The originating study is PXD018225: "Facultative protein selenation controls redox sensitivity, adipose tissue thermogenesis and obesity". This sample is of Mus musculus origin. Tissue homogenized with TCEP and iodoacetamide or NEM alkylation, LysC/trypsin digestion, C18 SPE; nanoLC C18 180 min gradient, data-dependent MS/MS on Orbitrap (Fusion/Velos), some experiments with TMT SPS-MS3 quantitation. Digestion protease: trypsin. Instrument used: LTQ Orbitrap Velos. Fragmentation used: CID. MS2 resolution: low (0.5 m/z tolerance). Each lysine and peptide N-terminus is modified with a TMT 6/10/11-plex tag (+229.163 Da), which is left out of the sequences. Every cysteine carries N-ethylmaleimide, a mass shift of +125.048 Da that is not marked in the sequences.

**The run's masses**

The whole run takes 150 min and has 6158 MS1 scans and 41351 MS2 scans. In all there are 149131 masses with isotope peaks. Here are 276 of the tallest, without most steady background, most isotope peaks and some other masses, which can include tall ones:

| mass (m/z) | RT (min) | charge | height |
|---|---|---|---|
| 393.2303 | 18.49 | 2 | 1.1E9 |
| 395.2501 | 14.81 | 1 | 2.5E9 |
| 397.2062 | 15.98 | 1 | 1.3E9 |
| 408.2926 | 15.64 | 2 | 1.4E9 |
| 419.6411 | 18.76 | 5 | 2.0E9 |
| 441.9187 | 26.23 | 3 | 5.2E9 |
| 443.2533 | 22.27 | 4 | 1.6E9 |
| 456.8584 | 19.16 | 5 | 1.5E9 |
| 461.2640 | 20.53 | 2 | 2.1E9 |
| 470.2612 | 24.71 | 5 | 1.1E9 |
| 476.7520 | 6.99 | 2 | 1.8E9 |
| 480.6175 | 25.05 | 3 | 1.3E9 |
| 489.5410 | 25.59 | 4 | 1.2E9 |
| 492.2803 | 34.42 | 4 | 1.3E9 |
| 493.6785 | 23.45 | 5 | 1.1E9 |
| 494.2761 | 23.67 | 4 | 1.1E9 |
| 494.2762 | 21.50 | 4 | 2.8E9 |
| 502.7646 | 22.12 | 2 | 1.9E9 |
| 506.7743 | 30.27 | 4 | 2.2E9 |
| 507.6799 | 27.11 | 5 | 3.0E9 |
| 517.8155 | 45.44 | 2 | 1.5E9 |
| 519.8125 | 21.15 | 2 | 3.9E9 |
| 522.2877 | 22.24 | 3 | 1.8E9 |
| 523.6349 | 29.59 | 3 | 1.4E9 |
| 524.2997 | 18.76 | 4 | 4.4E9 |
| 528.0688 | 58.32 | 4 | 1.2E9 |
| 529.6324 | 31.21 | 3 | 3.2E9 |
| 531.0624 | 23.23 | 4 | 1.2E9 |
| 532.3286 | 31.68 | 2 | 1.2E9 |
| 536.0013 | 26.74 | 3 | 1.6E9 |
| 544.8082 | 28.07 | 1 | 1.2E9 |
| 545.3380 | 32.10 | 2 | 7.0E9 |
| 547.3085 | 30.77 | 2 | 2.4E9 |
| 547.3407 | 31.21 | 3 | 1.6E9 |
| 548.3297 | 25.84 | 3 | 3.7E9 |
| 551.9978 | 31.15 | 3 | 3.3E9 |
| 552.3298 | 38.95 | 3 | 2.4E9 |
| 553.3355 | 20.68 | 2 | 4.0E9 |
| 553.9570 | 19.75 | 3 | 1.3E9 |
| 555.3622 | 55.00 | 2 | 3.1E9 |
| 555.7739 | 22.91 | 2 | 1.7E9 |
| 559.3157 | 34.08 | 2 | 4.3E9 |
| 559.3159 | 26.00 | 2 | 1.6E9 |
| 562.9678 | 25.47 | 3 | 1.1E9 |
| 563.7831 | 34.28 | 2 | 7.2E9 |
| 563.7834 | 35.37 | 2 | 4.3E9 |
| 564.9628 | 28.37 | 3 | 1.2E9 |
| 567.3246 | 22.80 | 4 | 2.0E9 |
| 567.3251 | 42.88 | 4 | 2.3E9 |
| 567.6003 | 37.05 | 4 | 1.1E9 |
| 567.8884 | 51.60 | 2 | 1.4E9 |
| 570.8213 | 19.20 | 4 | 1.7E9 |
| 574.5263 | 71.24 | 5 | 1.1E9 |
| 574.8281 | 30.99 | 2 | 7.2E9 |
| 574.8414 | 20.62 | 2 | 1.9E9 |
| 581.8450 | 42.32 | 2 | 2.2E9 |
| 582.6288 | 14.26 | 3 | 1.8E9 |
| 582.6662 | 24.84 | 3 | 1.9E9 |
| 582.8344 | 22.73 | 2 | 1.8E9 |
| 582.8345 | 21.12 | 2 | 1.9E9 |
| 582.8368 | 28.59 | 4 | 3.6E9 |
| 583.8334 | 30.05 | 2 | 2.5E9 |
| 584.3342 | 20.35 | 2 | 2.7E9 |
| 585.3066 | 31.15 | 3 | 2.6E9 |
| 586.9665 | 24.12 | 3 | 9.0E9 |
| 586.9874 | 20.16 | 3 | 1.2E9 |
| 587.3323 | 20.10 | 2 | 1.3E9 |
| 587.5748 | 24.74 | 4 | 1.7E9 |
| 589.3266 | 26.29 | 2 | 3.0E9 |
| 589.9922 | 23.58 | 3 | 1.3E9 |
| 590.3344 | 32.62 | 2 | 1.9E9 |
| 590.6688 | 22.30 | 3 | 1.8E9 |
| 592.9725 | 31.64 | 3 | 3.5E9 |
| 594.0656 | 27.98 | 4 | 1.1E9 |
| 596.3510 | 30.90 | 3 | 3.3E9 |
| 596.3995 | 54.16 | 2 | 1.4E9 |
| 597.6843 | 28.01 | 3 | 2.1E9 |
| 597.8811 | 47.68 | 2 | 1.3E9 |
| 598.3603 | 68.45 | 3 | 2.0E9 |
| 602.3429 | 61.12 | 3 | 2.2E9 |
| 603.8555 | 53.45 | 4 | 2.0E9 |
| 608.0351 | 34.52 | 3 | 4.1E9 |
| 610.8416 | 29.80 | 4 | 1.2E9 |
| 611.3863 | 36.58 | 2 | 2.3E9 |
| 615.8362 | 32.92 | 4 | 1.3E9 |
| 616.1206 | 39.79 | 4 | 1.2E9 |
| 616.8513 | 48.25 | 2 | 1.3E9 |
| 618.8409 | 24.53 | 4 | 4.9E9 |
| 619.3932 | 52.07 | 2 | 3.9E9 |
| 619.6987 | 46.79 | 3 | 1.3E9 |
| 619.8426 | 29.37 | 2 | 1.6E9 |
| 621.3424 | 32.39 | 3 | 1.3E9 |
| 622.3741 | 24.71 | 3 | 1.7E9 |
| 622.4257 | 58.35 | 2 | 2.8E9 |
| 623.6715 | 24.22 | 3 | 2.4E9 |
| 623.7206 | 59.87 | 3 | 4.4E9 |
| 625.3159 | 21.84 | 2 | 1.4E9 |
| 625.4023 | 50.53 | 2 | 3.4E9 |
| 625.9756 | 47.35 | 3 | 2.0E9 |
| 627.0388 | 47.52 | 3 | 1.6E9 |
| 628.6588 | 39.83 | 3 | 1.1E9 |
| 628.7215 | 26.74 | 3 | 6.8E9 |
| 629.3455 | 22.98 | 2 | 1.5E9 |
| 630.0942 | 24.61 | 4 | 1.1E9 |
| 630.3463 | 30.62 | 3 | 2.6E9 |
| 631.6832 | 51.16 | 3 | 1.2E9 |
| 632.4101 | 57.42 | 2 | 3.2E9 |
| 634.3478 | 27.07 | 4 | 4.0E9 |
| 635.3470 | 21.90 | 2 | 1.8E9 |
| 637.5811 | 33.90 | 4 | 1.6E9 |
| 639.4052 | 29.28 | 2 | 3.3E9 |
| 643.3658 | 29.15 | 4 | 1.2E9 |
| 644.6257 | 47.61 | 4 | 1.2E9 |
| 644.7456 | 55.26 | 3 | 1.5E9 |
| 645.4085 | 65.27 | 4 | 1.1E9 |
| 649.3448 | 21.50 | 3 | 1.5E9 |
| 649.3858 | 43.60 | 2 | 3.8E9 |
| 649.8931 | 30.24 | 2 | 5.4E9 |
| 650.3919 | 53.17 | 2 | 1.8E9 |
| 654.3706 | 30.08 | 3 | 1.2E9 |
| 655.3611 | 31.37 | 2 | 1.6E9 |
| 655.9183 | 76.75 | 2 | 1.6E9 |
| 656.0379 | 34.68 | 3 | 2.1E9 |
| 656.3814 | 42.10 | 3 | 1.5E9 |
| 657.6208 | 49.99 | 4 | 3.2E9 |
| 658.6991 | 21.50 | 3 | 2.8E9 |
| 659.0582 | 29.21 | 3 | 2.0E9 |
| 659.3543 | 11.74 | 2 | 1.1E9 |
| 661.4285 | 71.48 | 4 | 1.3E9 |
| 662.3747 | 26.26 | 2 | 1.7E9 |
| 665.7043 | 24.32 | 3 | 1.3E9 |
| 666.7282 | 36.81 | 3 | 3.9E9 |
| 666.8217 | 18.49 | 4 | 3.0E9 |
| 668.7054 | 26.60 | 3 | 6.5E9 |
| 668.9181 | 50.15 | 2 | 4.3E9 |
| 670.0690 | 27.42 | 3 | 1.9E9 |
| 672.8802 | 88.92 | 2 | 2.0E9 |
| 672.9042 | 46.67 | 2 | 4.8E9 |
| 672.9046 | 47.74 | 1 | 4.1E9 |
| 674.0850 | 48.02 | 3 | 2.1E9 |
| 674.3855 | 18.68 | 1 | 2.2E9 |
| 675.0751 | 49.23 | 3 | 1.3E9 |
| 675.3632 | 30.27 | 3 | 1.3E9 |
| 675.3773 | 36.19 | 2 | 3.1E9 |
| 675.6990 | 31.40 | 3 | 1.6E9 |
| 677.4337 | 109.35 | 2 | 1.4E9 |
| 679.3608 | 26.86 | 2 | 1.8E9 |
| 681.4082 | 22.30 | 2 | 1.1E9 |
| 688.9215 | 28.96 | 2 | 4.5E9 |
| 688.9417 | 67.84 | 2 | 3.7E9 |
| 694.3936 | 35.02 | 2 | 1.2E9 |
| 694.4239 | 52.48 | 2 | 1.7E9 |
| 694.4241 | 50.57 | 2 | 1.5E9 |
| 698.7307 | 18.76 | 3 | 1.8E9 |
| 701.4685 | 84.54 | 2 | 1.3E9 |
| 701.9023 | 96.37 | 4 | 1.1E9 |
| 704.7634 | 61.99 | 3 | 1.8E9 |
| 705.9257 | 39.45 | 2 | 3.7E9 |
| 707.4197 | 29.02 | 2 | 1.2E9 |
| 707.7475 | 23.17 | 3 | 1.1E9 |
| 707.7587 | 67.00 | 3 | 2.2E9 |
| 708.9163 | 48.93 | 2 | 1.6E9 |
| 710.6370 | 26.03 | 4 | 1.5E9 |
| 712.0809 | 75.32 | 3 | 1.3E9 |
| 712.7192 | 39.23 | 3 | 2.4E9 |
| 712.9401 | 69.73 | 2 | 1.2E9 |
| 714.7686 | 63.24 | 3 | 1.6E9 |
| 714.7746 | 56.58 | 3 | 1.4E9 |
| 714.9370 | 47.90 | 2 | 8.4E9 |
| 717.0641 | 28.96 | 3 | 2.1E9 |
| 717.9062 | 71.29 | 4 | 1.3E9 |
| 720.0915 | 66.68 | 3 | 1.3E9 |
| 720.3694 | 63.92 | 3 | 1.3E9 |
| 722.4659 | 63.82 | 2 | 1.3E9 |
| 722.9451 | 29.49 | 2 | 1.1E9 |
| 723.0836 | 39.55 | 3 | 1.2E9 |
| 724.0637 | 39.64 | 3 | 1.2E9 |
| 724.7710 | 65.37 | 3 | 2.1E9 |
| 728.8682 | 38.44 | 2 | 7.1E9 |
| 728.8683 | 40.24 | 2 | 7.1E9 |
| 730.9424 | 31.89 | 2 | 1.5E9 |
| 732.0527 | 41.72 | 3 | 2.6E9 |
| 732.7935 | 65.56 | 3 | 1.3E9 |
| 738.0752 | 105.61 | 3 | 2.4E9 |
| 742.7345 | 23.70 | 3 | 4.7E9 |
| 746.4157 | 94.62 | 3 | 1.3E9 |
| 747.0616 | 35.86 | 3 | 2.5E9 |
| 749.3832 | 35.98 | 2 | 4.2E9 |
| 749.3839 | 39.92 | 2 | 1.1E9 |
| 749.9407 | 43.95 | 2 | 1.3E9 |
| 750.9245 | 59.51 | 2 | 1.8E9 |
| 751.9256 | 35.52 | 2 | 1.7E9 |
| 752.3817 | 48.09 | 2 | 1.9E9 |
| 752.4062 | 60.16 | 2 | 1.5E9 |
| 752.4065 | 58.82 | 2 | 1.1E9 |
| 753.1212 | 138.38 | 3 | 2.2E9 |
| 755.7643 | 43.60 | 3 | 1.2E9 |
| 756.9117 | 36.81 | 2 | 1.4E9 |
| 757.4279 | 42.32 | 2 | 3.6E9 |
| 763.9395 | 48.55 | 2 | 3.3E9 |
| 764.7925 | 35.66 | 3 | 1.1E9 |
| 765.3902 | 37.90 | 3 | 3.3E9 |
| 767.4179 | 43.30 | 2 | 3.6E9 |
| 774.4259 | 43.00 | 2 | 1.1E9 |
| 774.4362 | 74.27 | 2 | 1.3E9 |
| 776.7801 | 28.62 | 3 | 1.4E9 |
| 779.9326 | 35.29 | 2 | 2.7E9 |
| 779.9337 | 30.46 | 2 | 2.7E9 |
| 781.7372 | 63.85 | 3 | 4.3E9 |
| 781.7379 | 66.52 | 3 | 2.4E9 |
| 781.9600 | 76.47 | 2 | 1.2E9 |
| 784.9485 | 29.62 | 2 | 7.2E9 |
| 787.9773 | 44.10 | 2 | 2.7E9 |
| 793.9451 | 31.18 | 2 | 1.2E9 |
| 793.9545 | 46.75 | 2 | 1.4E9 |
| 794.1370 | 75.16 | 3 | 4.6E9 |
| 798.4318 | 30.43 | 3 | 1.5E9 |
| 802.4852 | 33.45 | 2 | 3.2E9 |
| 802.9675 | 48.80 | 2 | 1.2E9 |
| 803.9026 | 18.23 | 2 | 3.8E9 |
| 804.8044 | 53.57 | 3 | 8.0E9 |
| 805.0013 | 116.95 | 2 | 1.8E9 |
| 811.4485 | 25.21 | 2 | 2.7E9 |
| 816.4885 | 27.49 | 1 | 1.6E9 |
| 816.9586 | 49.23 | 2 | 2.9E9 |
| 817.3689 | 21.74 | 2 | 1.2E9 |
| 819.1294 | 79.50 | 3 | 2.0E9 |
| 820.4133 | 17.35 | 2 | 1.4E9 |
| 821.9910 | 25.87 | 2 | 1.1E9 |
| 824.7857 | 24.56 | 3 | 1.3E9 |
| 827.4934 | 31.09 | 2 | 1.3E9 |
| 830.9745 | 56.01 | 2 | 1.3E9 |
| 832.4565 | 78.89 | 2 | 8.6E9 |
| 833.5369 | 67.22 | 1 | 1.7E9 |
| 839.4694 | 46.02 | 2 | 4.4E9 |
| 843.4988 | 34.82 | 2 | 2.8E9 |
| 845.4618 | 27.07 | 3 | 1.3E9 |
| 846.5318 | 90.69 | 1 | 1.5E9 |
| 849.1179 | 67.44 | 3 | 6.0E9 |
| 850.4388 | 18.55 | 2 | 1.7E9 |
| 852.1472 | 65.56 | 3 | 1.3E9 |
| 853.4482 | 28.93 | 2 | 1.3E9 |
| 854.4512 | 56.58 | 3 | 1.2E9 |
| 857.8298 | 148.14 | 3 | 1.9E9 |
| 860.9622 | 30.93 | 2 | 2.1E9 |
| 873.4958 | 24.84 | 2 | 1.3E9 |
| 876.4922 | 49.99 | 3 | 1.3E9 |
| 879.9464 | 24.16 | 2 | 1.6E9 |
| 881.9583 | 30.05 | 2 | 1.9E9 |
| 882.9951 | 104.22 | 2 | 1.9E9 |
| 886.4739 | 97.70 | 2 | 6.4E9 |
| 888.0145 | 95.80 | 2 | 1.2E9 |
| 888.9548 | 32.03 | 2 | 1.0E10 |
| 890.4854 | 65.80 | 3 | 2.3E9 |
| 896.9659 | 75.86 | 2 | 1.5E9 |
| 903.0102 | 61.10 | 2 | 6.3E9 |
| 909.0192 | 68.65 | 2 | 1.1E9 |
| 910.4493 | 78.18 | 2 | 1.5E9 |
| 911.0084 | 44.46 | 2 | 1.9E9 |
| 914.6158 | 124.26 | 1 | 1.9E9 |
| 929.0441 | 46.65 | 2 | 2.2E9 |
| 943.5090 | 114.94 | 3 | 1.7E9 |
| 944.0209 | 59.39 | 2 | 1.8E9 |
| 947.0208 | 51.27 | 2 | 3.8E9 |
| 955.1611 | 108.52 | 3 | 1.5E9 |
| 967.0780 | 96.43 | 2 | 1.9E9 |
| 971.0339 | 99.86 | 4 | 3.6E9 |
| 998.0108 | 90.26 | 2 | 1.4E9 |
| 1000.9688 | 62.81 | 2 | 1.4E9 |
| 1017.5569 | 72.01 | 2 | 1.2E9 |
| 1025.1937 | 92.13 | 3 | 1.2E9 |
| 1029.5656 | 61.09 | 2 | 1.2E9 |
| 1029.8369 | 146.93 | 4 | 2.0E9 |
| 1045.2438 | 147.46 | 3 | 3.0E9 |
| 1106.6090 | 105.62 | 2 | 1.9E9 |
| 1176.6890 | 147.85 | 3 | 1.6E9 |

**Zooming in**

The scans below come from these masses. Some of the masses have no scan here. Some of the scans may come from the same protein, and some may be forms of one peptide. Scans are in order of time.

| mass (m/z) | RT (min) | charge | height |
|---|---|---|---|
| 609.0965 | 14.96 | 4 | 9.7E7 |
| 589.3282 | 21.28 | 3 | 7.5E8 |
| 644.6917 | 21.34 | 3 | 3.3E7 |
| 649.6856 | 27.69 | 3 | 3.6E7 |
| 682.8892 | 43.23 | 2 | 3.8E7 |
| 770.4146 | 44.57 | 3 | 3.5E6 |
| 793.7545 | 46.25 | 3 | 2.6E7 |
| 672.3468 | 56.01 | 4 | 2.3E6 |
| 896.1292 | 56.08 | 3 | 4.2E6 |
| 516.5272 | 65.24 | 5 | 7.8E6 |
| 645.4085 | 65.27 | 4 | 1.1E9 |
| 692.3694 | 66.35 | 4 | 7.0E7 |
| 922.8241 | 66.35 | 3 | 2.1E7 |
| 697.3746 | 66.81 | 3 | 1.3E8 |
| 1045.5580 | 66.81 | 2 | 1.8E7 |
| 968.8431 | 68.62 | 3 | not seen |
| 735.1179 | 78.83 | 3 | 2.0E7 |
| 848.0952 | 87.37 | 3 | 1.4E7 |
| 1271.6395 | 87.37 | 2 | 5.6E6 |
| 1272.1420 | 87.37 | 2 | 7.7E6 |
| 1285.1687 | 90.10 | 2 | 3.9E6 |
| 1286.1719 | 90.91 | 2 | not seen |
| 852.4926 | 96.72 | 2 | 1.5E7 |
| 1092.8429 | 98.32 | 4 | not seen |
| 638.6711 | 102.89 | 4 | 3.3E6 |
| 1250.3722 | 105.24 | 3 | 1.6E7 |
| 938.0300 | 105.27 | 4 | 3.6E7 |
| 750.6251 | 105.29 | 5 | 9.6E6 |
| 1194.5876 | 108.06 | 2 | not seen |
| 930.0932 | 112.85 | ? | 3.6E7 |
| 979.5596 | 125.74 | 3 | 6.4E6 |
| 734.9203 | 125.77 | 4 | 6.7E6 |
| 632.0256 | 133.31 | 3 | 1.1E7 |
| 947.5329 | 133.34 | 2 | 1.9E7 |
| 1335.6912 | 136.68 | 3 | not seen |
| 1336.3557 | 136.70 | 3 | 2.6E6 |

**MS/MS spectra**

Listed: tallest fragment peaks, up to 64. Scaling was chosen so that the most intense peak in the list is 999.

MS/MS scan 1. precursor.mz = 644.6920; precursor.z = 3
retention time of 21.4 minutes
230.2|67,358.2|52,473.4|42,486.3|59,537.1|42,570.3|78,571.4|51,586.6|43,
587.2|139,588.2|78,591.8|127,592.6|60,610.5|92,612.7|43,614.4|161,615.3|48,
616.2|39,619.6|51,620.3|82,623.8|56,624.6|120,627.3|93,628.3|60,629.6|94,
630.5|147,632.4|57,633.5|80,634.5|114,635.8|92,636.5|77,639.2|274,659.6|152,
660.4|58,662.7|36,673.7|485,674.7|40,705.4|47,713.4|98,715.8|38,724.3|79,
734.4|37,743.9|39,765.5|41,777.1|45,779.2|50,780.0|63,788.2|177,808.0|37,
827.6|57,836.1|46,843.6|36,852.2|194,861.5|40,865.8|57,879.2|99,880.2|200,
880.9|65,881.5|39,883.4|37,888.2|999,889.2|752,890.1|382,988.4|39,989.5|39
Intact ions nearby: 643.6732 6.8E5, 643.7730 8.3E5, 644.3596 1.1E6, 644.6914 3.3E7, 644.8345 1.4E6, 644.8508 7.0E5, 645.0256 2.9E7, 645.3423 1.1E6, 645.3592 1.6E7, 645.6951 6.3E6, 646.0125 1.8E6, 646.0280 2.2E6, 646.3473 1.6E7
Matches:
1) QQQVFQKPCSR 0.99
Labelled peaks:
b1: 358.2
b2: 486.3
y4-NH3: 570.3
y4: 587.2
y7++: 610.5
b3: 614.4
b3 13C: 615.3
y8++: 659.6
b7++: 673.7
b4: 713.4
y10++: 788.2
b9++: 836.1
b6: 988.4

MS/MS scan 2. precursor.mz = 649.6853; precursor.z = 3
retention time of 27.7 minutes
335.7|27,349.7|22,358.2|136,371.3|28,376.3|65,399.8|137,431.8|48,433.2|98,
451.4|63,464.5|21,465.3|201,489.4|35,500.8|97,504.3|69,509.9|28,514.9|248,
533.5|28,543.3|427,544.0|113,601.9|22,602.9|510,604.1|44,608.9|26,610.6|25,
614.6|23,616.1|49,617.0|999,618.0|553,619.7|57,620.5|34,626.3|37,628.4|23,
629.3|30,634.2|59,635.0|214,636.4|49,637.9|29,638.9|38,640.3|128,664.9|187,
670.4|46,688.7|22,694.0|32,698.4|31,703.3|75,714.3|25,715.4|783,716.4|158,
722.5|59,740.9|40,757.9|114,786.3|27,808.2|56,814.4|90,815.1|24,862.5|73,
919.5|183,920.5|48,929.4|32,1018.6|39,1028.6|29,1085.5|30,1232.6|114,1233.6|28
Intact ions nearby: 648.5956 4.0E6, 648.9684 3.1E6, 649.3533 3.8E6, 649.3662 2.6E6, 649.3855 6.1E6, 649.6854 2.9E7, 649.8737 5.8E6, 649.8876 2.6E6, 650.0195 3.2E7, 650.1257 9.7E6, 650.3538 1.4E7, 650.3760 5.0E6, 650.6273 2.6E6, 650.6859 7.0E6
Matches:
1) TMAHAGMVGFPNAGK 0.99
Labelled peaks:
b4++: 335.7
y1-H2O or y5++: 358.2
y1: 376.3
b6++: 399.8
y2: 433.2
b7++: 465.3
y3: 504.3
y8++: 509.9
b8++: 514.9
b9++: 543.3
b10++: 617.0
b4: 670.4
y5: 715.4
y5 13C: 716.4
b12++: 722.5
b13++: 757.9
y6: 862.5
y7: 919.5
y7 13C: 920.5
b7: 929.4
y8: 1018.6
b8: 1028.6
b9: 1085.5
b10: 1232.6
b10 13C: 1233.6

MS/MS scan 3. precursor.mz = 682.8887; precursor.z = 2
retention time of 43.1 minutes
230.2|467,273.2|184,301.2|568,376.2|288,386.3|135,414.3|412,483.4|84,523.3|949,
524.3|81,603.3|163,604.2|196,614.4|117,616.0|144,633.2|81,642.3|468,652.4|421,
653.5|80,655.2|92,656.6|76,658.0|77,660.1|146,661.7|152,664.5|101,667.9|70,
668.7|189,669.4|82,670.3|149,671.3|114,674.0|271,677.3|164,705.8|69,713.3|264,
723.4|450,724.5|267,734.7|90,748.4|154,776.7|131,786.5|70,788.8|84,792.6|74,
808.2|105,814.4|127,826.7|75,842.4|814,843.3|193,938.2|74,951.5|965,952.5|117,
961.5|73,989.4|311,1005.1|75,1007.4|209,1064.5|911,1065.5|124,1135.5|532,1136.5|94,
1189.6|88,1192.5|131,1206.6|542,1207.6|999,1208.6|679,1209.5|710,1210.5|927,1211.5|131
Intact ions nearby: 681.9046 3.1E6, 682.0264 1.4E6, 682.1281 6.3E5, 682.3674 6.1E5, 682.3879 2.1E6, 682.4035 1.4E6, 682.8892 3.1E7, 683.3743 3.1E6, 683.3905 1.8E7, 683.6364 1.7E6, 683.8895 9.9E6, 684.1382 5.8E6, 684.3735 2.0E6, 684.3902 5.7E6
Matches:
1) ALCAEFK 0.99
Labelled peaks:
a1: 273.2
b1: 301.2
y1: 376.2
a2: 386.3
b2: 414.3
y2: 523.3
y2 13C: 524.3
a3: 614.4
b3: 642.3
y3: 652.4
y3 13C: 653.5
prec-H2O++: 674.0
b4: 713.3
y4: 723.4
y4 13C: 724.5
a5: 814.4
b5: 842.4
b5 13C: 843.3
y5: 951.5
y5 13C: 952.5
a6: 961.5
b6: 989.4
y6: 1064.5
y6 13C: 1065.5

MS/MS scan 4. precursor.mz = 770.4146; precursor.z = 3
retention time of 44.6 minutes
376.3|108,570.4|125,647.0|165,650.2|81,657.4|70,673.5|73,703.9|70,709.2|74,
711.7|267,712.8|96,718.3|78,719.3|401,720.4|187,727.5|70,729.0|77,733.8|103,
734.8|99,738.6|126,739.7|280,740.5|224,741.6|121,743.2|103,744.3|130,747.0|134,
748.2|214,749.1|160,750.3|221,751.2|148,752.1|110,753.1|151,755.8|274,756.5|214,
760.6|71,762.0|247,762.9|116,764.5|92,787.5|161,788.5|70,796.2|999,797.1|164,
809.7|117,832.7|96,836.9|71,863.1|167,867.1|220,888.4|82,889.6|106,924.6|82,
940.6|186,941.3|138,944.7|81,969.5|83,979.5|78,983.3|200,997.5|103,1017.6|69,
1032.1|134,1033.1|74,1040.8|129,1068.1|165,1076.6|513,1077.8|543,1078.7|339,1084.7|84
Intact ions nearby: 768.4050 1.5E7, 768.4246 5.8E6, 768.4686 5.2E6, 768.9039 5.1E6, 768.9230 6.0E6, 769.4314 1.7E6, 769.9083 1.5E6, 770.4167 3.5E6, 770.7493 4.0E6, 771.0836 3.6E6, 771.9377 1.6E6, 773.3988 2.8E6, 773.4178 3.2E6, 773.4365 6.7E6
Matches:
1) DMQDSKEETPLFLAAR 0.99
Labelled peaks:
b7++: 647.0
y6-NH3: 673.5
b8++: 711.7
b4: 719.3
b4 13C: 720.4
b9++: 762.0
prec-H2O+++: 764.5
y7: 787.5
y7 13C: 788.5
y12++: 796.2
b11++: 867.1
y8: 888.4
b12++: 940.6
y15++: 983.3
y9: 1017.6
b15++: 1068.1

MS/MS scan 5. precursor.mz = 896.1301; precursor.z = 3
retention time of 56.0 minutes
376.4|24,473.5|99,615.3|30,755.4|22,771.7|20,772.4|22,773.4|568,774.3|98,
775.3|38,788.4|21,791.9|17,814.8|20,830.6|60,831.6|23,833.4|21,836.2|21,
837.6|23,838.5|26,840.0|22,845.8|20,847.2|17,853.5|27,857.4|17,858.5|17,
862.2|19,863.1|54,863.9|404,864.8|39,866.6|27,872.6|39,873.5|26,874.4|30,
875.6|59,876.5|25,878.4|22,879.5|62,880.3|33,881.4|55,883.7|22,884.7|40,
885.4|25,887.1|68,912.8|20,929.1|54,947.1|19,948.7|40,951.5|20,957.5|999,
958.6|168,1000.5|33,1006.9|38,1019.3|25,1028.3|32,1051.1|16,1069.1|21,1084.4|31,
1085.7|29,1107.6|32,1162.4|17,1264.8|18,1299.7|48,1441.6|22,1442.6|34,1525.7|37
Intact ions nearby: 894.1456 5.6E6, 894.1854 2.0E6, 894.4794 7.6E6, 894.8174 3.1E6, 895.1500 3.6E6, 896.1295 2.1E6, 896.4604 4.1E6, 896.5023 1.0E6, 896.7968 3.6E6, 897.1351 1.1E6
Matches:
1) CLSDPGPHPEPGEGEPFIPK 0.99
Labelled peaks:
y1: 376.4
y2: 473.5
b4-H2O: 755.4
b4: 773.4
b4 13C: 774.3
y5: 830.6
y5 13C: 831.6
b15++: 929.1
y16++: 957.5
b18++: 1107.6
y10: 1299.7
y12: 1525.7

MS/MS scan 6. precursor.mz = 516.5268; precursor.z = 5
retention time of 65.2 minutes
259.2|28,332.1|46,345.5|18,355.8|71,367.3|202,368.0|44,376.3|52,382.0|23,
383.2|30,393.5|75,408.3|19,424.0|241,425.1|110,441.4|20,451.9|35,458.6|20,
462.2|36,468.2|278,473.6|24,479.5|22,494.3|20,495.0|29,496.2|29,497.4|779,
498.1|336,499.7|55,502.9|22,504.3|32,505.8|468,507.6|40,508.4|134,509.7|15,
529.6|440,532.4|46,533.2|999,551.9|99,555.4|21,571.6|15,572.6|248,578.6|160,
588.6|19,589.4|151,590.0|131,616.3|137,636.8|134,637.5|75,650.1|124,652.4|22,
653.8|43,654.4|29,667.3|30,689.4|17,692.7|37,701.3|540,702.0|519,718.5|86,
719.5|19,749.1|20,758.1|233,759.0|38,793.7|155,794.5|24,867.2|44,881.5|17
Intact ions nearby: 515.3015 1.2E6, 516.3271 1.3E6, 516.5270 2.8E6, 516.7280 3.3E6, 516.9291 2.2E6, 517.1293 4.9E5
Matches:
1) KVESLQEEIAFLKK 0.99
Labelled peaks:
y2++: 367.3
y1: 376.3
y3++: 424.0
y4++: 497.4
b5++: 508.4
y5++: 533.2
b6++: 572.6
b7++: 636.8
b8++: 701.3
y8++: 718.5
b9++: 758.1
b10++: 793.7
b11++: 867.2

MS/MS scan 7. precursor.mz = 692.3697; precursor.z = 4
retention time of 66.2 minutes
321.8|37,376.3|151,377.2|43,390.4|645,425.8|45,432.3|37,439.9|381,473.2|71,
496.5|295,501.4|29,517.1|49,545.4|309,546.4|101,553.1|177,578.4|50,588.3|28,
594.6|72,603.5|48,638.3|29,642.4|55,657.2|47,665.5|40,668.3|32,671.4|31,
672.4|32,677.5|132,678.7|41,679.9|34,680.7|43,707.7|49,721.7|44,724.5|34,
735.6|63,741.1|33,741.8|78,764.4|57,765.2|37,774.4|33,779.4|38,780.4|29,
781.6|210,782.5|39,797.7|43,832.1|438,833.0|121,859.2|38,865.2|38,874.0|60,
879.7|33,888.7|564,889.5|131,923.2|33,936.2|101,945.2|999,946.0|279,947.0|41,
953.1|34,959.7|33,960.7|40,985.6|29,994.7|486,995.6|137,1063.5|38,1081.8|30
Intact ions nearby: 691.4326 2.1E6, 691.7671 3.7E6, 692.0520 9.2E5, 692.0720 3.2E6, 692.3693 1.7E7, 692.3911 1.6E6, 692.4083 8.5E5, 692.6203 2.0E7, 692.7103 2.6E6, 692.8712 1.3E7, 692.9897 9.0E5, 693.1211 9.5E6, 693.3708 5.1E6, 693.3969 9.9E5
Matches:
1) TTIPHVLLTWRPAGMEEEVSDR 0.99
Labelled peaks:
b5++: 390.4
b6++: 439.9
b7++: 496.5
b3: 545.4
b3 13C: 546.4
b8++: 553.1
b4: 642.4
b11++: 774.4
y13++: 781.6
y14++: 832.1
y15++: 888.7
y16-H2O++: 936.2
y16++: 945.2
y17++: 994.7
b17++: 1081.8

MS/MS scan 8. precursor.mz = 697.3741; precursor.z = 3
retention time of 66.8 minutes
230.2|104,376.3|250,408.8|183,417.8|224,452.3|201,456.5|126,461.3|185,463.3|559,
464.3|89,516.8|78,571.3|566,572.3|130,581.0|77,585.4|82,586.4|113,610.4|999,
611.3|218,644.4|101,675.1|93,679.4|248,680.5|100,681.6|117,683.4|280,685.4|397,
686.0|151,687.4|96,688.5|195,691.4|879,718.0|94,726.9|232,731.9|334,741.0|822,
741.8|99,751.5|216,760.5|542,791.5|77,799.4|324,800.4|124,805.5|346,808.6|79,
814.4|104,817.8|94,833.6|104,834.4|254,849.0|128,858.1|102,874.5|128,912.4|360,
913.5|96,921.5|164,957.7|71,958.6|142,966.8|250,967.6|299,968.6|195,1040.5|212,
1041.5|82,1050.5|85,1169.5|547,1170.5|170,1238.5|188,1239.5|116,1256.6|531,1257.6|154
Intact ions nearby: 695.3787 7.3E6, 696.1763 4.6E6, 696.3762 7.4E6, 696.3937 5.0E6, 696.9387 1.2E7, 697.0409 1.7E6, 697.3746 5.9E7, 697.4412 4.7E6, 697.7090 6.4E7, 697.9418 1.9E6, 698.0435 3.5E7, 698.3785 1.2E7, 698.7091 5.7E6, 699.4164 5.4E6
Matches:
1) LLDCLQESHSFSK 0.99
Labelled peaks:
y1: 376.3
y5++: 417.8
y6++: 461.3
y2: 463.3
y2 13C: 464.3
y7-H2O++: 516.8
b3: 571.3
b3 13C: 572.3
y8-H2O++: 581.0
b7++: 585.4
y3: 610.4
y3 13C: 611.3
b9-H2O++: 688.5
prec-H2O+++: 691.4
b10-H2O++: 731.9
b10++: 741.0
y10-H2O++: 751.5
y10++: 760.5
b4: 799.4
b4 13C: 800.4
b11-H2O++: 805.5
b11++: 814.4
y11++: 817.8
y5: 834.4
b12-H2O++: 849.0
b12++: 858.1
y12++: 874.5
b5: 912.4
b5 13C: 913.5
y6: 921.5
b6: 1040.5
b6 13C: 1041.5
y7: 1050.5
b7: 1169.5
b7 13C: 1170.5
b8: 1256.6
b8 13C: 1257.6

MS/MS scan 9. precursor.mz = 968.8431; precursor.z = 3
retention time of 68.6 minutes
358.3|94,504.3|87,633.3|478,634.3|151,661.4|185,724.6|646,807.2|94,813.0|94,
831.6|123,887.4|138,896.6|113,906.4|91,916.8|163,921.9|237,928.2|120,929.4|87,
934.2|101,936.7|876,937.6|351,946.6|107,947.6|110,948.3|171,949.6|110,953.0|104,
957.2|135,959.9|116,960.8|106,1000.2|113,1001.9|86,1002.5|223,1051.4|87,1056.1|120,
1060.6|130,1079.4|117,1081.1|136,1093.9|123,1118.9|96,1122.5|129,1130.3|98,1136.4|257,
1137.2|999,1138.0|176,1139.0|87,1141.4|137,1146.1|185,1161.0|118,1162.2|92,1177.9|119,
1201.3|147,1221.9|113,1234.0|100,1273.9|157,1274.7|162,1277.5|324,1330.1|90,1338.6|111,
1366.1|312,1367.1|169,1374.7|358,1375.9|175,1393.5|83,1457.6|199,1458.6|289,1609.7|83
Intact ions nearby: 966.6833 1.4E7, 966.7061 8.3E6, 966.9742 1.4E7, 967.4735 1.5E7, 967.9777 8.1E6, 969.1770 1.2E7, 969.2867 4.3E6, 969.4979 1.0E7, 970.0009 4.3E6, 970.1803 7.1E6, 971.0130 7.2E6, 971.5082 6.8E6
Matches:
1) QVQSLTCEVDALKGTN(+0.98)ESLER 0.95
Labelled peaks:
b1: 358.3
y4: 504.3
y5: 633.3
y5 13C: 634.3
y11++: 724.6
y13++: 831.6
y8: 906.4
b13++: 1000.2
y16++: 1060.6
b15++: 1079.4
y18++: 1161.0
b17++: 1201.3
b20++: 1366.1
b10: 1457.6

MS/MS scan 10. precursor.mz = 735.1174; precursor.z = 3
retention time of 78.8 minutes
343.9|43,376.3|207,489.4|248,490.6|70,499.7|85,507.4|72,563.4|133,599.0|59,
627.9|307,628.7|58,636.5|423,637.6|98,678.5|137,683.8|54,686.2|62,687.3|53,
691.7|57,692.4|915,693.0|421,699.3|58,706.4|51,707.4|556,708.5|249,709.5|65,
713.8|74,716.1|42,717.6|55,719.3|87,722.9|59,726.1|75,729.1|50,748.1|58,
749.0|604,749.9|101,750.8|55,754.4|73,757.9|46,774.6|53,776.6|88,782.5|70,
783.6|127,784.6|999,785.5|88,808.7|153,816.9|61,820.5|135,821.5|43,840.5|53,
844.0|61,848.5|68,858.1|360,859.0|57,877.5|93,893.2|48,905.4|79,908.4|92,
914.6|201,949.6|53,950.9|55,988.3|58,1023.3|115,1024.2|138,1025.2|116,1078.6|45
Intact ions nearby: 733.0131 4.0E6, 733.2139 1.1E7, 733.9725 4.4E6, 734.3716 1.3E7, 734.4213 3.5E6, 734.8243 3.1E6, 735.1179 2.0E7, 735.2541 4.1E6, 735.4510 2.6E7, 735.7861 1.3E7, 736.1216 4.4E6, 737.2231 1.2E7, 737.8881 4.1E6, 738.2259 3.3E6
Matches:
1) KVE(-18.01)SLQEEIAFLK 0.55
2) KVES(-18.01)LQEEIAFLK 0.35
The doubt is over which residue is modified.
Labelled peaks (best match):
y1: 376.3
y2: 489.4
b5++: 499.7
b6++: 563.4
b7++: 627.9
y3: 636.5
y3 13C: 637.6
b8++: 692.4
y4: 707.4
y4 13C: 708.5
b9++: 749.0
b10++: 784.6
y5: 820.5
y5 13C: 821.5
b11++: 858.1
b12++: 914.6
y6: 949.6
y7: 1078.6

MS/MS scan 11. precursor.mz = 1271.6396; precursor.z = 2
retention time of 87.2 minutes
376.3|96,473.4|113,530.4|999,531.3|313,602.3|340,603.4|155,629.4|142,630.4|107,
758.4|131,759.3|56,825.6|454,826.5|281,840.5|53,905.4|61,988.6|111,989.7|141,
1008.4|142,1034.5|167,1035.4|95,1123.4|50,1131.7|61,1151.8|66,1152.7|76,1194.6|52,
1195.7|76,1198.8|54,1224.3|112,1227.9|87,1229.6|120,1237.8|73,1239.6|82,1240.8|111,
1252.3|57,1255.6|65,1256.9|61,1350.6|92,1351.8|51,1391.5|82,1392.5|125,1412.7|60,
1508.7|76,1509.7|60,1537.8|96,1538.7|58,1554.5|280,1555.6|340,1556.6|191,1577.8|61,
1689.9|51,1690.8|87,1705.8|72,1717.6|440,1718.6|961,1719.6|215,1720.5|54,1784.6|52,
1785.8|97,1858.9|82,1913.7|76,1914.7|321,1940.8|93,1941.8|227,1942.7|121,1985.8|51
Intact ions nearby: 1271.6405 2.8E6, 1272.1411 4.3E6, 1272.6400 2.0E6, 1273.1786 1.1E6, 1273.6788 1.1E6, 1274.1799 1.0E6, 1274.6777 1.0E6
Matches:
1) EAGDGVFECEYYPVVPGK 0.99
Labelled peaks:
y1: 376.3
y3: 530.4
y3 13C: 531.3
b4: 602.3
b4 13C: 603.4
y4: 629.4
b6: 758.4
b6 13C: 759.3
y6: 825.6
y6 13C: 826.5
b7: 905.4
y7: 988.6
b8: 1034.5
b8 13C: 1035.4
y8: 1151.8
b10: 1391.5
y10: 1508.7
y10 13C: 1509.7
b11: 1554.5
a12: 1689.9
b12: 1717.6

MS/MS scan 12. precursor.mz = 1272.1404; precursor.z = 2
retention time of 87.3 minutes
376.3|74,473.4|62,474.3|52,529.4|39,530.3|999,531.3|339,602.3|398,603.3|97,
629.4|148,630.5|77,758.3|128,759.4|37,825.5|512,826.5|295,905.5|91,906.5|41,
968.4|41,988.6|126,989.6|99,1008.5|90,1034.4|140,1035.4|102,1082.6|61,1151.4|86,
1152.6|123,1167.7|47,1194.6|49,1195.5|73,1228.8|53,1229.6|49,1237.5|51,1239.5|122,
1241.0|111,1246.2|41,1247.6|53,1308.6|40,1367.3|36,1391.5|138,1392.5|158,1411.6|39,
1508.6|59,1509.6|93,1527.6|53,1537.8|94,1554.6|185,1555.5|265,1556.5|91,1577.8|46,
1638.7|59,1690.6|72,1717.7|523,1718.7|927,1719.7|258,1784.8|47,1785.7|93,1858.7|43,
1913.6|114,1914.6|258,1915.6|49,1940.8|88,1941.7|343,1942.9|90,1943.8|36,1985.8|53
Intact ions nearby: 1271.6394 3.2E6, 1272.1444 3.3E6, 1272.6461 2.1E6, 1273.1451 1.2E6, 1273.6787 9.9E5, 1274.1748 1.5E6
Matches:
1) EAGDGVFECEYYPVVPGK at M+1 0.99
Labelled peaks:
y1: 376.3
y3: 530.3
y3 13C: 531.3
b4: 602.3
b4 13C: 603.3
y4: 629.4
y4 13C: 630.5
b6: 758.3
b6 13C: 759.4
y6: 825.5
y6 13C: 826.5
b7: 905.5
b7 13C: 906.5
y7: 988.6
y7 13C: 989.6
b8: 1034.4
b8 13C: 1035.4
y8: 1151.4
b10: 1391.5
y10: 1508.6
b11: 1554.6
b12: 1717.7
y12: 1784.8
y14: 1940.8

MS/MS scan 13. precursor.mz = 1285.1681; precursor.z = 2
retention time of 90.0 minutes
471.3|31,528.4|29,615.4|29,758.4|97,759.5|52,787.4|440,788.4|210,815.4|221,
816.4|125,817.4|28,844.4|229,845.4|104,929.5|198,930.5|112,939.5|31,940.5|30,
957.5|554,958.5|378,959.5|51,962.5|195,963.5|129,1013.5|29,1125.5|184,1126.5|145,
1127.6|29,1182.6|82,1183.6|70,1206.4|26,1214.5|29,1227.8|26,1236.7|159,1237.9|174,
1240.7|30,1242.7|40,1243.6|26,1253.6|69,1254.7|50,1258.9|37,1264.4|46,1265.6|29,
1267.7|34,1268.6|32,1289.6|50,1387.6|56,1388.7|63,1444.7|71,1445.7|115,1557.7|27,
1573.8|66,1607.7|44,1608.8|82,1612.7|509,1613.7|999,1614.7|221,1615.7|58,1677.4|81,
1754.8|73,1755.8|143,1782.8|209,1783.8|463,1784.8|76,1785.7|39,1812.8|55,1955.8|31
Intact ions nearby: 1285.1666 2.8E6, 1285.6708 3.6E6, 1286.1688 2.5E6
Matches:
1) QLGSGDGIPQVYYFGPCGK 0.99
Labelled peaks:
b2: 471.3
b3: 528.4
b4: 615.4
y4: 758.4
b6: 787.4
b6 13C: 788.4
y5: 815.4
b7: 844.4
b7 13C: 845.4
a8: 929.5
b8-H2O: 939.5
b8: 957.5
b8 13C: 958.5
y6: 962.5
y6 13C: 963.5
y7: 1125.5
y7 13C: 1126.5
b10: 1182.6
b10 13C: 1183.6
a11: 1253.6
y9: 1387.6
b12: 1444.7
b13: 1607.7
y11: 1612.7
b14: 1754.8
y13: 1782.8

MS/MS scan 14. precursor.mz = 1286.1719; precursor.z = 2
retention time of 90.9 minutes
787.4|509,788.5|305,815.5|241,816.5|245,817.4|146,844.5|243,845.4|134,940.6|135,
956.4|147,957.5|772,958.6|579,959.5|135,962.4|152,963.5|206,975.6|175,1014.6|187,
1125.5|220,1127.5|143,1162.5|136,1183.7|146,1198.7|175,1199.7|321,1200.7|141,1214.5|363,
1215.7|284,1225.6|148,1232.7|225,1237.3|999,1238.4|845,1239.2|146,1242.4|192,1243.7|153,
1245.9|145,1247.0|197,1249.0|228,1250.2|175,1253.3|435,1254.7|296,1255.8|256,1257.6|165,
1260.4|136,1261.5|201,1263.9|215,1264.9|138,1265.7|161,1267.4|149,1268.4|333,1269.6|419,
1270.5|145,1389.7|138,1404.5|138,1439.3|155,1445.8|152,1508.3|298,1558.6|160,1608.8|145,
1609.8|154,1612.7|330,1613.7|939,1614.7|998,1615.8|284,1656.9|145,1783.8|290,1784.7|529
Matches:
1) QLGSGDGIPQ(+0.98)VYYFGPCGK at M+1 0.55
2) QLGSGDGIPQVYYFGPCGK at M+2 0.20
A deamidated peptide is hard to tell from a heavier isotope of the unmodified one.
Labelled peaks (best match):
b6: 787.4
b6 13C: 788.5
y5: 815.5
a7: 816.5
b7: 844.5
b7 13C: 845.4
b8: 957.5
b8 13C: 958.6
y6: 962.4
y7: 1125.5
b10: 1183.7
a11: 1254.7
b12: 1445.8
b13: 1608.8
b13 13C: 1609.8
y11: 1613.7
y11 13C: 1614.7
y13: 1783.8

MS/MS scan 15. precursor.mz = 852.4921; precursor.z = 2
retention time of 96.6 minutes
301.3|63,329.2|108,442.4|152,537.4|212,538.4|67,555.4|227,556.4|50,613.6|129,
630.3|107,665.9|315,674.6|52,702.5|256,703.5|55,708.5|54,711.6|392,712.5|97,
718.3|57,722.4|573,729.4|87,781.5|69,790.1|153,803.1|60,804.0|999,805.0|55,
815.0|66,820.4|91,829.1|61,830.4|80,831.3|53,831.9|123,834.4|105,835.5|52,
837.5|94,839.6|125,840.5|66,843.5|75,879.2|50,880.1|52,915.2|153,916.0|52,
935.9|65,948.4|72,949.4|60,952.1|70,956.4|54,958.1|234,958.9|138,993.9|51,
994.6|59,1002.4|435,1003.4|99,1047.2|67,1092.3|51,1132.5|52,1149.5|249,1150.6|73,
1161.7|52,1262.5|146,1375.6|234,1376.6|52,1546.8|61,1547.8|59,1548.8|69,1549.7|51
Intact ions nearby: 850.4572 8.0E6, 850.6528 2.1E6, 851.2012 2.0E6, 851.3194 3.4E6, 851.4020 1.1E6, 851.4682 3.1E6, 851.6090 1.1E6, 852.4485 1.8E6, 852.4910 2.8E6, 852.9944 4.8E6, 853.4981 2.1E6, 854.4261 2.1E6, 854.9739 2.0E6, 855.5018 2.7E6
Matches:
1) VLLFPWTEQSVR 0.60
Labelled peaks:
a1: 301.3
b1: 329.2
b2: 442.4
b3-H2O: 537.4
b3-H2O 13C: 538.4
b3: 555.4
b3 13C: 556.4
a4: 674.6
b4: 702.5
b4 13C: 703.5
b5-H2O: 781.5
prec-H2O++: 843.5
y8: 1002.4
y8 13C: 1003.4
y9-NH3: 1132.5
y9: 1149.5
y9 13C: 1150.6
y10: 1262.5
y11: 1375.6
y11 13C: 1376.6

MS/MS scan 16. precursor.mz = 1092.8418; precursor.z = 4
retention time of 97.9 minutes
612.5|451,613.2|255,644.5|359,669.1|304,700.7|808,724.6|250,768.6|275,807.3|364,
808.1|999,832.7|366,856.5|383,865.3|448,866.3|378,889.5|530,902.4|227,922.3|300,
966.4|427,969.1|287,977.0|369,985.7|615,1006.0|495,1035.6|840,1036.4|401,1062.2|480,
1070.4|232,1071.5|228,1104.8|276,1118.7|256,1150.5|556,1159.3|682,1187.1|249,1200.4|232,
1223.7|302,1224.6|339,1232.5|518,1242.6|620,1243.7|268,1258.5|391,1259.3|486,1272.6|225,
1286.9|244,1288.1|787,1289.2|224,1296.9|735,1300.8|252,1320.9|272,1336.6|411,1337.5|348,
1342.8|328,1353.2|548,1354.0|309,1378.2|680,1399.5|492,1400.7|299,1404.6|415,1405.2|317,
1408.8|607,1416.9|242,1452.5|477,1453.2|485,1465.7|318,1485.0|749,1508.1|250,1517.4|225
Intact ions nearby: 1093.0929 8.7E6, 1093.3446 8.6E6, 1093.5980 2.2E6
Matches:
1) LHDEEIQ(+0.98)ELQAQIQEQHVQIDVDVSKPDLTAALR 0.30
2) LHDEEIQELQ(+0.98)AQIQEQHVQIDVDVSKPDLTAALR 0.25
3) LHDEEIQELQAQIQEQHVQIDVDVSKPDLTAALR at M+1 0.15
4) LHDEEIQELQAQ(+0.98)IQEQHVQIDVDVSKPDLTAALR 0.10
Labelled peaks (best match):
y6: 644.5
b4 or b10-H2O++: 724.6
y8: 856.5
b13++: 889.5
y22+++: 902.4
b6: 966.4
y17++: 1035.6
b17++: 1150.5
b18++: 1200.4
b8: 1224.6
y20++: 1232.5
b28+++: 1242.6
y10: 1300.8
b20++: 1320.9
y33+++: 1342.8
y22++: 1353.2
b21++: 1378.2
y23++: 1416.9
y24++: 1452.5
b10: 1465.7

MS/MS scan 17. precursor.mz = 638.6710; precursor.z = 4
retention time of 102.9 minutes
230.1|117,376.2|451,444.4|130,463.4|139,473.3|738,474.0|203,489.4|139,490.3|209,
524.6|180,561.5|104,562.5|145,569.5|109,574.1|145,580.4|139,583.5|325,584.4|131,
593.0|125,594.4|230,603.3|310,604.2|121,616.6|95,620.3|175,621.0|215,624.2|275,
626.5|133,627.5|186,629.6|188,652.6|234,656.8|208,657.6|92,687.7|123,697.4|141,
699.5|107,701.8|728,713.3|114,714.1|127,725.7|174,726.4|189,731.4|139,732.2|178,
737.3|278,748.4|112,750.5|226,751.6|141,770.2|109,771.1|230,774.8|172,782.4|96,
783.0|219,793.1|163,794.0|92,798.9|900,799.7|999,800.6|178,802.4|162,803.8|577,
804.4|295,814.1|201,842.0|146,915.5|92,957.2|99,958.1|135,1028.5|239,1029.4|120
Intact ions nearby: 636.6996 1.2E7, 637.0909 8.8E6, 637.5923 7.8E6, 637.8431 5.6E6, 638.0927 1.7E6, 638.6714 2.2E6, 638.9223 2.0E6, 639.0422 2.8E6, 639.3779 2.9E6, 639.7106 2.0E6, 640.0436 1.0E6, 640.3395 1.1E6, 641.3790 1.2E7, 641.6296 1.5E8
Matches:
1) ILISLRPQELVDVIKK 0.99
Labelled peaks:
y1: 376.2
b6++: 463.4
y4++: 473.3
b3: 569.5
y8++: 701.8
b12++: 803.8
y10++: 814.1

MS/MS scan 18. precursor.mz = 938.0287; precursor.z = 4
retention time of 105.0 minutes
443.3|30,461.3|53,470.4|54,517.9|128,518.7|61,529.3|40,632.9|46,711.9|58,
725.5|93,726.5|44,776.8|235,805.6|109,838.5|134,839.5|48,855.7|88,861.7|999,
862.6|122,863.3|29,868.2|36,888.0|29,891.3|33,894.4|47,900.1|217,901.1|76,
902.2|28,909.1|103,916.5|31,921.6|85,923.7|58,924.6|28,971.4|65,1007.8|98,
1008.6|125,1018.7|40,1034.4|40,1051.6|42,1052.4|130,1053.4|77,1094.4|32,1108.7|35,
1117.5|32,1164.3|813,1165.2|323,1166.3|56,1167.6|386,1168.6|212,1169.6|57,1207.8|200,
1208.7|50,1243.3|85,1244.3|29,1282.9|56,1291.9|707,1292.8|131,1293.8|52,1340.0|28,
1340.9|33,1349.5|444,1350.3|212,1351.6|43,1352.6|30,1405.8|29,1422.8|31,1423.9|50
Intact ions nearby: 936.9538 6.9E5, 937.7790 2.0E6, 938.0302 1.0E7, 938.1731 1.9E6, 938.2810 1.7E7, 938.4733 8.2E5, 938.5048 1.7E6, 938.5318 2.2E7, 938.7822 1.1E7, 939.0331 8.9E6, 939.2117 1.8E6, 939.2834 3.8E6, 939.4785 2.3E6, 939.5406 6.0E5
Matches:
1) ADLPVITIDPASPQSPESVDLVNEELKGK 0.90
Labelled peaks:
b3: 529.3
b5: 725.5
b5 13C: 726.5
y17+++: 776.8
y18+++: 805.6
b6: 838.5
b6 13C: 839.5
y20+++: 861.7
y21+++: 900.1
b16++: 916.5
b7-H2O: 921.6
y14++: 1007.8
y15++: 1051.6
b8: 1052.4
b8 13C: 1053.4
y17++: 1164.3
b9: 1167.6
b9 13C: 1168.6
y18++: 1207.8
y19++: 1243.3
y20++: 1291.9
y21++: 1349.5
b12: 1422.8
b25++: 1423.9

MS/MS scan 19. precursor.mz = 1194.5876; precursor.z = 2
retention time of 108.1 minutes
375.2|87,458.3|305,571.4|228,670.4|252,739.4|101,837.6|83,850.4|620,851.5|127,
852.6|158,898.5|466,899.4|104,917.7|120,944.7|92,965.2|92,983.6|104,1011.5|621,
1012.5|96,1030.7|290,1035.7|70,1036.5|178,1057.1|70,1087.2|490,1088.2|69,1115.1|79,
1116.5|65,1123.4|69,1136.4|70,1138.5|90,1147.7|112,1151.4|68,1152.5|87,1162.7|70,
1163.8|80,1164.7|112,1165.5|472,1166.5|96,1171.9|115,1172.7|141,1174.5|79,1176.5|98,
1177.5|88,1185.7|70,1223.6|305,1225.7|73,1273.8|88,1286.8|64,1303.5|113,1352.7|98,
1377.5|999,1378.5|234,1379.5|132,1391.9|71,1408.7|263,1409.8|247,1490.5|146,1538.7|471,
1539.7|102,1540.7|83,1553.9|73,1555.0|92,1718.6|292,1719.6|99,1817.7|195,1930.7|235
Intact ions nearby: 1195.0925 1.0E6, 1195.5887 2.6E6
Matches:
1) LDIVCIPDEADMGTADSLR 0.99
Labelled peaks:
y3: 375.2
b2: 458.3
b3: 571.4
b4: 670.4
y8: 850.4
y8 13C: 851.5
b5: 898.5
b5 13C: 899.4
y9: 965.2
a6: 983.6
b6: 1011.5
b6 13C: 1012.5
y10: 1036.5
y11: 1165.5
y11 13C: 1166.5
prec-H2O++: 1185.7
b8: 1223.6
b9: 1352.7
y13: 1377.5
y13 13C: 1378.5
y14: 1490.5
b11: 1538.7
b11 13C: 1539.7
y15: 1718.6
y15 13C: 1719.6
y16: 1817.7
y17: 1930.7

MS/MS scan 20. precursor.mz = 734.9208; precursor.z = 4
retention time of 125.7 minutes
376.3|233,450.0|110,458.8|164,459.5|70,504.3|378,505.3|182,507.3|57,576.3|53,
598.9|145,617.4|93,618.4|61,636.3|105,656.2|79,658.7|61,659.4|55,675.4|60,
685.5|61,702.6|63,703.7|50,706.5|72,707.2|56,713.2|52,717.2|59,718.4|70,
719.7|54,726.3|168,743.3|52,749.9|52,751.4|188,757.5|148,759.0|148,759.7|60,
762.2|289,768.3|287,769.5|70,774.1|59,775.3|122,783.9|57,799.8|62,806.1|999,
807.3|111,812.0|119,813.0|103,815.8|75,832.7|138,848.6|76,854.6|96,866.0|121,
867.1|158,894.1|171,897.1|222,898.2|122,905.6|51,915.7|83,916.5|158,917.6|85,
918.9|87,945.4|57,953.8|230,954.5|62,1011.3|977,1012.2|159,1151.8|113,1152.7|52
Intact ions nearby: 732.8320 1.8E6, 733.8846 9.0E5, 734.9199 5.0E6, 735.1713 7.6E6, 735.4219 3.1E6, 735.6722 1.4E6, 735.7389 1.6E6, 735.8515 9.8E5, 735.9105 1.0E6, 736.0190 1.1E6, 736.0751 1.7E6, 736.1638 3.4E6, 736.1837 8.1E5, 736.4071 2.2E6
Matches:
1) LVAVPHGNDIASLFELDPTTLQK 0.99
Labelled peaks:
y1: 376.3
y6++: 458.8
y2: 504.3
y3: 617.4
b12++: 702.6
y4: 718.4
b14++ or y21+++: 832.7
b15++: 897.1
y6: 916.5
y6 13C: 917.6
b16++: 953.8
b17++: 1011.3
b20-H2O++: 1151.8

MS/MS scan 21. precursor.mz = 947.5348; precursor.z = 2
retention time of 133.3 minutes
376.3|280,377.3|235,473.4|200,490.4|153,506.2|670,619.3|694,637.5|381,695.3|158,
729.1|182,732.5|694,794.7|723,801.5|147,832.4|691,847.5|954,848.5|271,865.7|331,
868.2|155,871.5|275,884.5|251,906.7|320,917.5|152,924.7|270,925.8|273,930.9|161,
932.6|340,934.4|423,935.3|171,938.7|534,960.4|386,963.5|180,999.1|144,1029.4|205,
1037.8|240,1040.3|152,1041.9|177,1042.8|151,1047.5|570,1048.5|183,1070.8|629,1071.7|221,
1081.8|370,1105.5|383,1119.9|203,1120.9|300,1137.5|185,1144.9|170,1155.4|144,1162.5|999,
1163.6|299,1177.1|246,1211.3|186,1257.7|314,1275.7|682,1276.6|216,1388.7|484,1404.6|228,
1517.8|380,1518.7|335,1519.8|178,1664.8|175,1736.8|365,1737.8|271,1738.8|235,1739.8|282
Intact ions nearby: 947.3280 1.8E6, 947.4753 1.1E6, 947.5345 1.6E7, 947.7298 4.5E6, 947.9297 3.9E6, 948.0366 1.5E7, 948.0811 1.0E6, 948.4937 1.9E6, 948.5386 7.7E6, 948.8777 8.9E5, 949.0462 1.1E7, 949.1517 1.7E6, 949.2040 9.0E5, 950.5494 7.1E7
Matches:
1) FELLCSPLFNK 0.99
Labelled peaks:
y1: 376.3
y2: 490.4
b2: 506.2
b3: 619.3
y3: 637.5
y9++: 695.3
b4: 732.5
y5: 847.5
y5 13C: 848.5
y6-NH3: 917.5
y6: 934.4
y6 13C: 935.3
prec-H2O++: 938.7
b5: 960.4
b6-H2O: 1029.4
b6: 1047.5
b6 13C: 1048.5
y7: 1162.5
y7 13C: 1163.6
b8: 1257.7
y8: 1275.7
y8 13C: 1276.6
y9: 1388.7
b9: 1404.6
y10: 1517.8

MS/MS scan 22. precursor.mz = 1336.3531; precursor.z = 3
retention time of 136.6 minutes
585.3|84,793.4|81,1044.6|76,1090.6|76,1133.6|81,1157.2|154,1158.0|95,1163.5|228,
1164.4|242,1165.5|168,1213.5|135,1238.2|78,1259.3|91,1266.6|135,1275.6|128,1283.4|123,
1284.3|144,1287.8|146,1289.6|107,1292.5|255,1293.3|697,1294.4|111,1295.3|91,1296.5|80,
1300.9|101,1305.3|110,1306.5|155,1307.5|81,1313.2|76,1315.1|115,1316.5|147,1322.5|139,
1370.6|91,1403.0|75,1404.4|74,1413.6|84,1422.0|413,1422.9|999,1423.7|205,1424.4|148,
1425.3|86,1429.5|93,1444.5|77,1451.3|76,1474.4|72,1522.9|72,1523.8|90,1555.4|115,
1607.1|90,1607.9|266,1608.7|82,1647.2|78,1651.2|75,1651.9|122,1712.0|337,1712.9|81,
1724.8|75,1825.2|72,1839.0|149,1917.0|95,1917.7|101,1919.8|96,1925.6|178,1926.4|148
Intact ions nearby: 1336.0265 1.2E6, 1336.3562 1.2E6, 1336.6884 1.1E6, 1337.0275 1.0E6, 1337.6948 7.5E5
Matches:
1) TCFSPASDGSDFTFLRPLSVQ(+0.98)QPSALALEPEALR at M+1 0.40
2) TCFSPASDGSDFTFLRPLSVQQPSALALEPEALR at M+2 0.25
3) TCFSPASDGSDFTFLRPLSVQQ(+0.98)PSALALEPEALR at M+1 0.20
A deamidated peptide is hard to tell from a heavier isotope of the unmodified one.
Labelled peaks (best match):
y5: 585.3
b4: 793.4
b8: 1163.5
y12: 1266.6
b10-H2O: 1289.6
y23++: 1292.5
b21++: 1306.5
b22++: 1370.6
b11-H2O: 1404.4
y26++: 1422.0
y14: 1523.8
b28++: 1647.2
y31++: 1651.2
y32++: 1724.8
y18: 1919.8

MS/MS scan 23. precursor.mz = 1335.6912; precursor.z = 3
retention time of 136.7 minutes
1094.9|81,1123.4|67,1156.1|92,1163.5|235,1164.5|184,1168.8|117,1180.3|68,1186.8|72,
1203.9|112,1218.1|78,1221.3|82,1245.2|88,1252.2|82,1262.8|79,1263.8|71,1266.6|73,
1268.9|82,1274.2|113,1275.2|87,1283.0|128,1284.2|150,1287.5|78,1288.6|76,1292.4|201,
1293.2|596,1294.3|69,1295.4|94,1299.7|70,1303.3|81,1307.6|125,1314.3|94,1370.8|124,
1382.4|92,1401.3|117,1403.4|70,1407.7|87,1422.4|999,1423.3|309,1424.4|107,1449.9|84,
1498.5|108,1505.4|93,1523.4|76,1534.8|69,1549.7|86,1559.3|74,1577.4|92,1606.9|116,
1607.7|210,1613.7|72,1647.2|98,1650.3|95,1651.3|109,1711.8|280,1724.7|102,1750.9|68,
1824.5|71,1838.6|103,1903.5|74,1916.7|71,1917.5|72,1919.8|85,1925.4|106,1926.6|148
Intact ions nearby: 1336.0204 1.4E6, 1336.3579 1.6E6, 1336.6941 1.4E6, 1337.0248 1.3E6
Matches:
1) TCFSPASDGSDFTFLRPLSVQQPSALALEPEALR 0.30
Labelled peaks:
b8: 1163.5
b8 13C: 1164.5
y12: 1266.6
y23++: 1292.4
b10: 1307.6
y30++: 1606.9
y31++: 1650.3

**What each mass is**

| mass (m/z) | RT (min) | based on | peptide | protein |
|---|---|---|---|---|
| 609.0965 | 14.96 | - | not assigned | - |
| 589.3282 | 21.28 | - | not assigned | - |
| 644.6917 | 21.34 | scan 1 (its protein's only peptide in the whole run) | QQQVFQKPCSR | Myo19 (rests on one peptide) |
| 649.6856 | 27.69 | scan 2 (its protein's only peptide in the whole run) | TMAHAGMVGFPNAGK | Mtg2 (rests on one peptide) |
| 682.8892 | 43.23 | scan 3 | ALCAEFK | Eif2b3 |
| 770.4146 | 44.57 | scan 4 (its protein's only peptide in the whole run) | DMQDSKEETPLFLAAR | Notch3 (rests on one peptide) |
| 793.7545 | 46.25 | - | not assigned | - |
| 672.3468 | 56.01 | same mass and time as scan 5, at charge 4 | CLSDPGPHPEPGEGEPFIPK | Slc9a1 |
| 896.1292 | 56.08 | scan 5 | CLSDPGPHPEPGEGEPFIPK | Slc9a1 |
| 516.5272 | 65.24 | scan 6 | KVESLQEEIAFLKK | Vim |
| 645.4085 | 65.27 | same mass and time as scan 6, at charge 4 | KVESLQEEIAFLKK | Vim |
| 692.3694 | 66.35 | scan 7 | TTIPHVLLTWRPAGMEEEVSDR | Arfgef2 |
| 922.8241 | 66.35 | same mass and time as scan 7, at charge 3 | TTIPHVLLTWRPAGMEEEVSDR | Arfgef2 |
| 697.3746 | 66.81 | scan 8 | LLDCLQESHSFSK | Arfgef2 |
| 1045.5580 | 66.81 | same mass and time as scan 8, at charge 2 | LLDCLQESHSFSK | Arfgef2 |
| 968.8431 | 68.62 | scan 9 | QVQSLTCEVDALKGTN(+0.98)ESLER | Vim |
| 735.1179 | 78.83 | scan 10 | KVE(-18.01)SLQEEIAFLK (site uncertain) | Vim |
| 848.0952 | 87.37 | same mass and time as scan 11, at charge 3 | EAGDGVFECEYYPVVPGK | Flnc |
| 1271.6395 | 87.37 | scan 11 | EAGDGVFECEYYPVVPGK | Flnc |
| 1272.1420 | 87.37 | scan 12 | EAGDGVFECEYYPVVPGK at M+1 | Flnc |
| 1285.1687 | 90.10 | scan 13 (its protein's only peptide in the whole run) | QLGSGDGIPQVYYFGPCGK | Csnk1g3 (rests on one peptide) |
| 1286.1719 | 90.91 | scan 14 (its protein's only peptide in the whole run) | QLGSGDGIPQ(+0.98)VYYFGPCGK at M+1 (uncertain) | Csnk1g3, if the peptide is right (rests on one peptide) |
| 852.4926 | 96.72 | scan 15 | VLLFPWTEQSVR (uncertain) | Tha1, if the peptide is right |
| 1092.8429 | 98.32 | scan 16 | LHDEEIQ(+0.98)ELQAQIQEQHVQIDVDVSKPDLTAALR (modification uncertain) | Vim |
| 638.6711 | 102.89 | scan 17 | ILISLRPQELVDVIKK | Itpr3 |
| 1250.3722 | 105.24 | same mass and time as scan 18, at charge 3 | ADLPVITIDPASPQSPESVDLVNEELKGK | Slc9a1 |
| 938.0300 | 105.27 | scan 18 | ADLPVITIDPASPQSPESVDLVNEELKGK | Slc9a1 |
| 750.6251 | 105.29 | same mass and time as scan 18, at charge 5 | ADLPVITIDPASPQSPESVDLVNEELKGK | Slc9a1 |
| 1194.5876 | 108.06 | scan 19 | LDIVCIPDEADMGTADSLR | Eif2b3 |
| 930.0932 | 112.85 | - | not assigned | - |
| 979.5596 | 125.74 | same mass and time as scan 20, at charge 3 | LVAVPHGNDIASLFELDPTTLQK | Itpr3 |
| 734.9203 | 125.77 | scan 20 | LVAVPHGNDIASLFELDPTTLQK | Itpr3 |
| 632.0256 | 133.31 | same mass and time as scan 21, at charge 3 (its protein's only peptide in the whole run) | FELLCSPLFNK | Hspa14 (rests on one peptide) |
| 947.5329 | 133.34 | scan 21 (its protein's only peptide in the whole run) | FELLCSPLFNK | Hspa14 (rests on one peptide) |
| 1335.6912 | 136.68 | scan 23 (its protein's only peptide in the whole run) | TCFSPASDGSDFTFLRPLSVQQPSALALEPEALR (only a guess) | Pcdhgc5, if the peptide is right (rests on one peptide) |
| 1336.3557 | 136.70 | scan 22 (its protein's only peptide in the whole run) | TCFSPASDGSDFTFLRPLSVQ(+0.98)QPSALALEPEALR at M+1 (uncertain) | Pcdhgc5 (rests on one peptide) |

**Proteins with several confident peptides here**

- Scans 3 and 19: 2 peptides of Translation initiation factor eIF2B subunit gamma (Eif2b3, B1AUN2). These scans cover residues 62-68 and 73-91 of its 452 residues.
- Scans 5 and 18: 2 peptides of Sodium/hydrogen exchanger 1 (Slc9a1, Q61165). These scans cover residues 716-744 and 799-818 of its 820 residues.
- Scans 6, 9, 10 and 16: 4 peptides of Vimentin (Vim, P20152). These scans cover residues 223-270 and 322-342 of its 466 residues.
- Scans 7 and 8: 2 peptides of Brefeldin A-inhibited guanine nucleotide-exchange protein 2 (Arfgef2, A2A5R2). These scans cover residues 1487-1508 and 1621-1633 of its 1792 residues.
- Scans 17 and 20: 2 peptides of Inositol 1,4,5-trisphosphate-gated calcium channel ITPR3 (Itpr3, P70227). These scans cover residues 354-376 and 2015-2030 of its 2670 residues.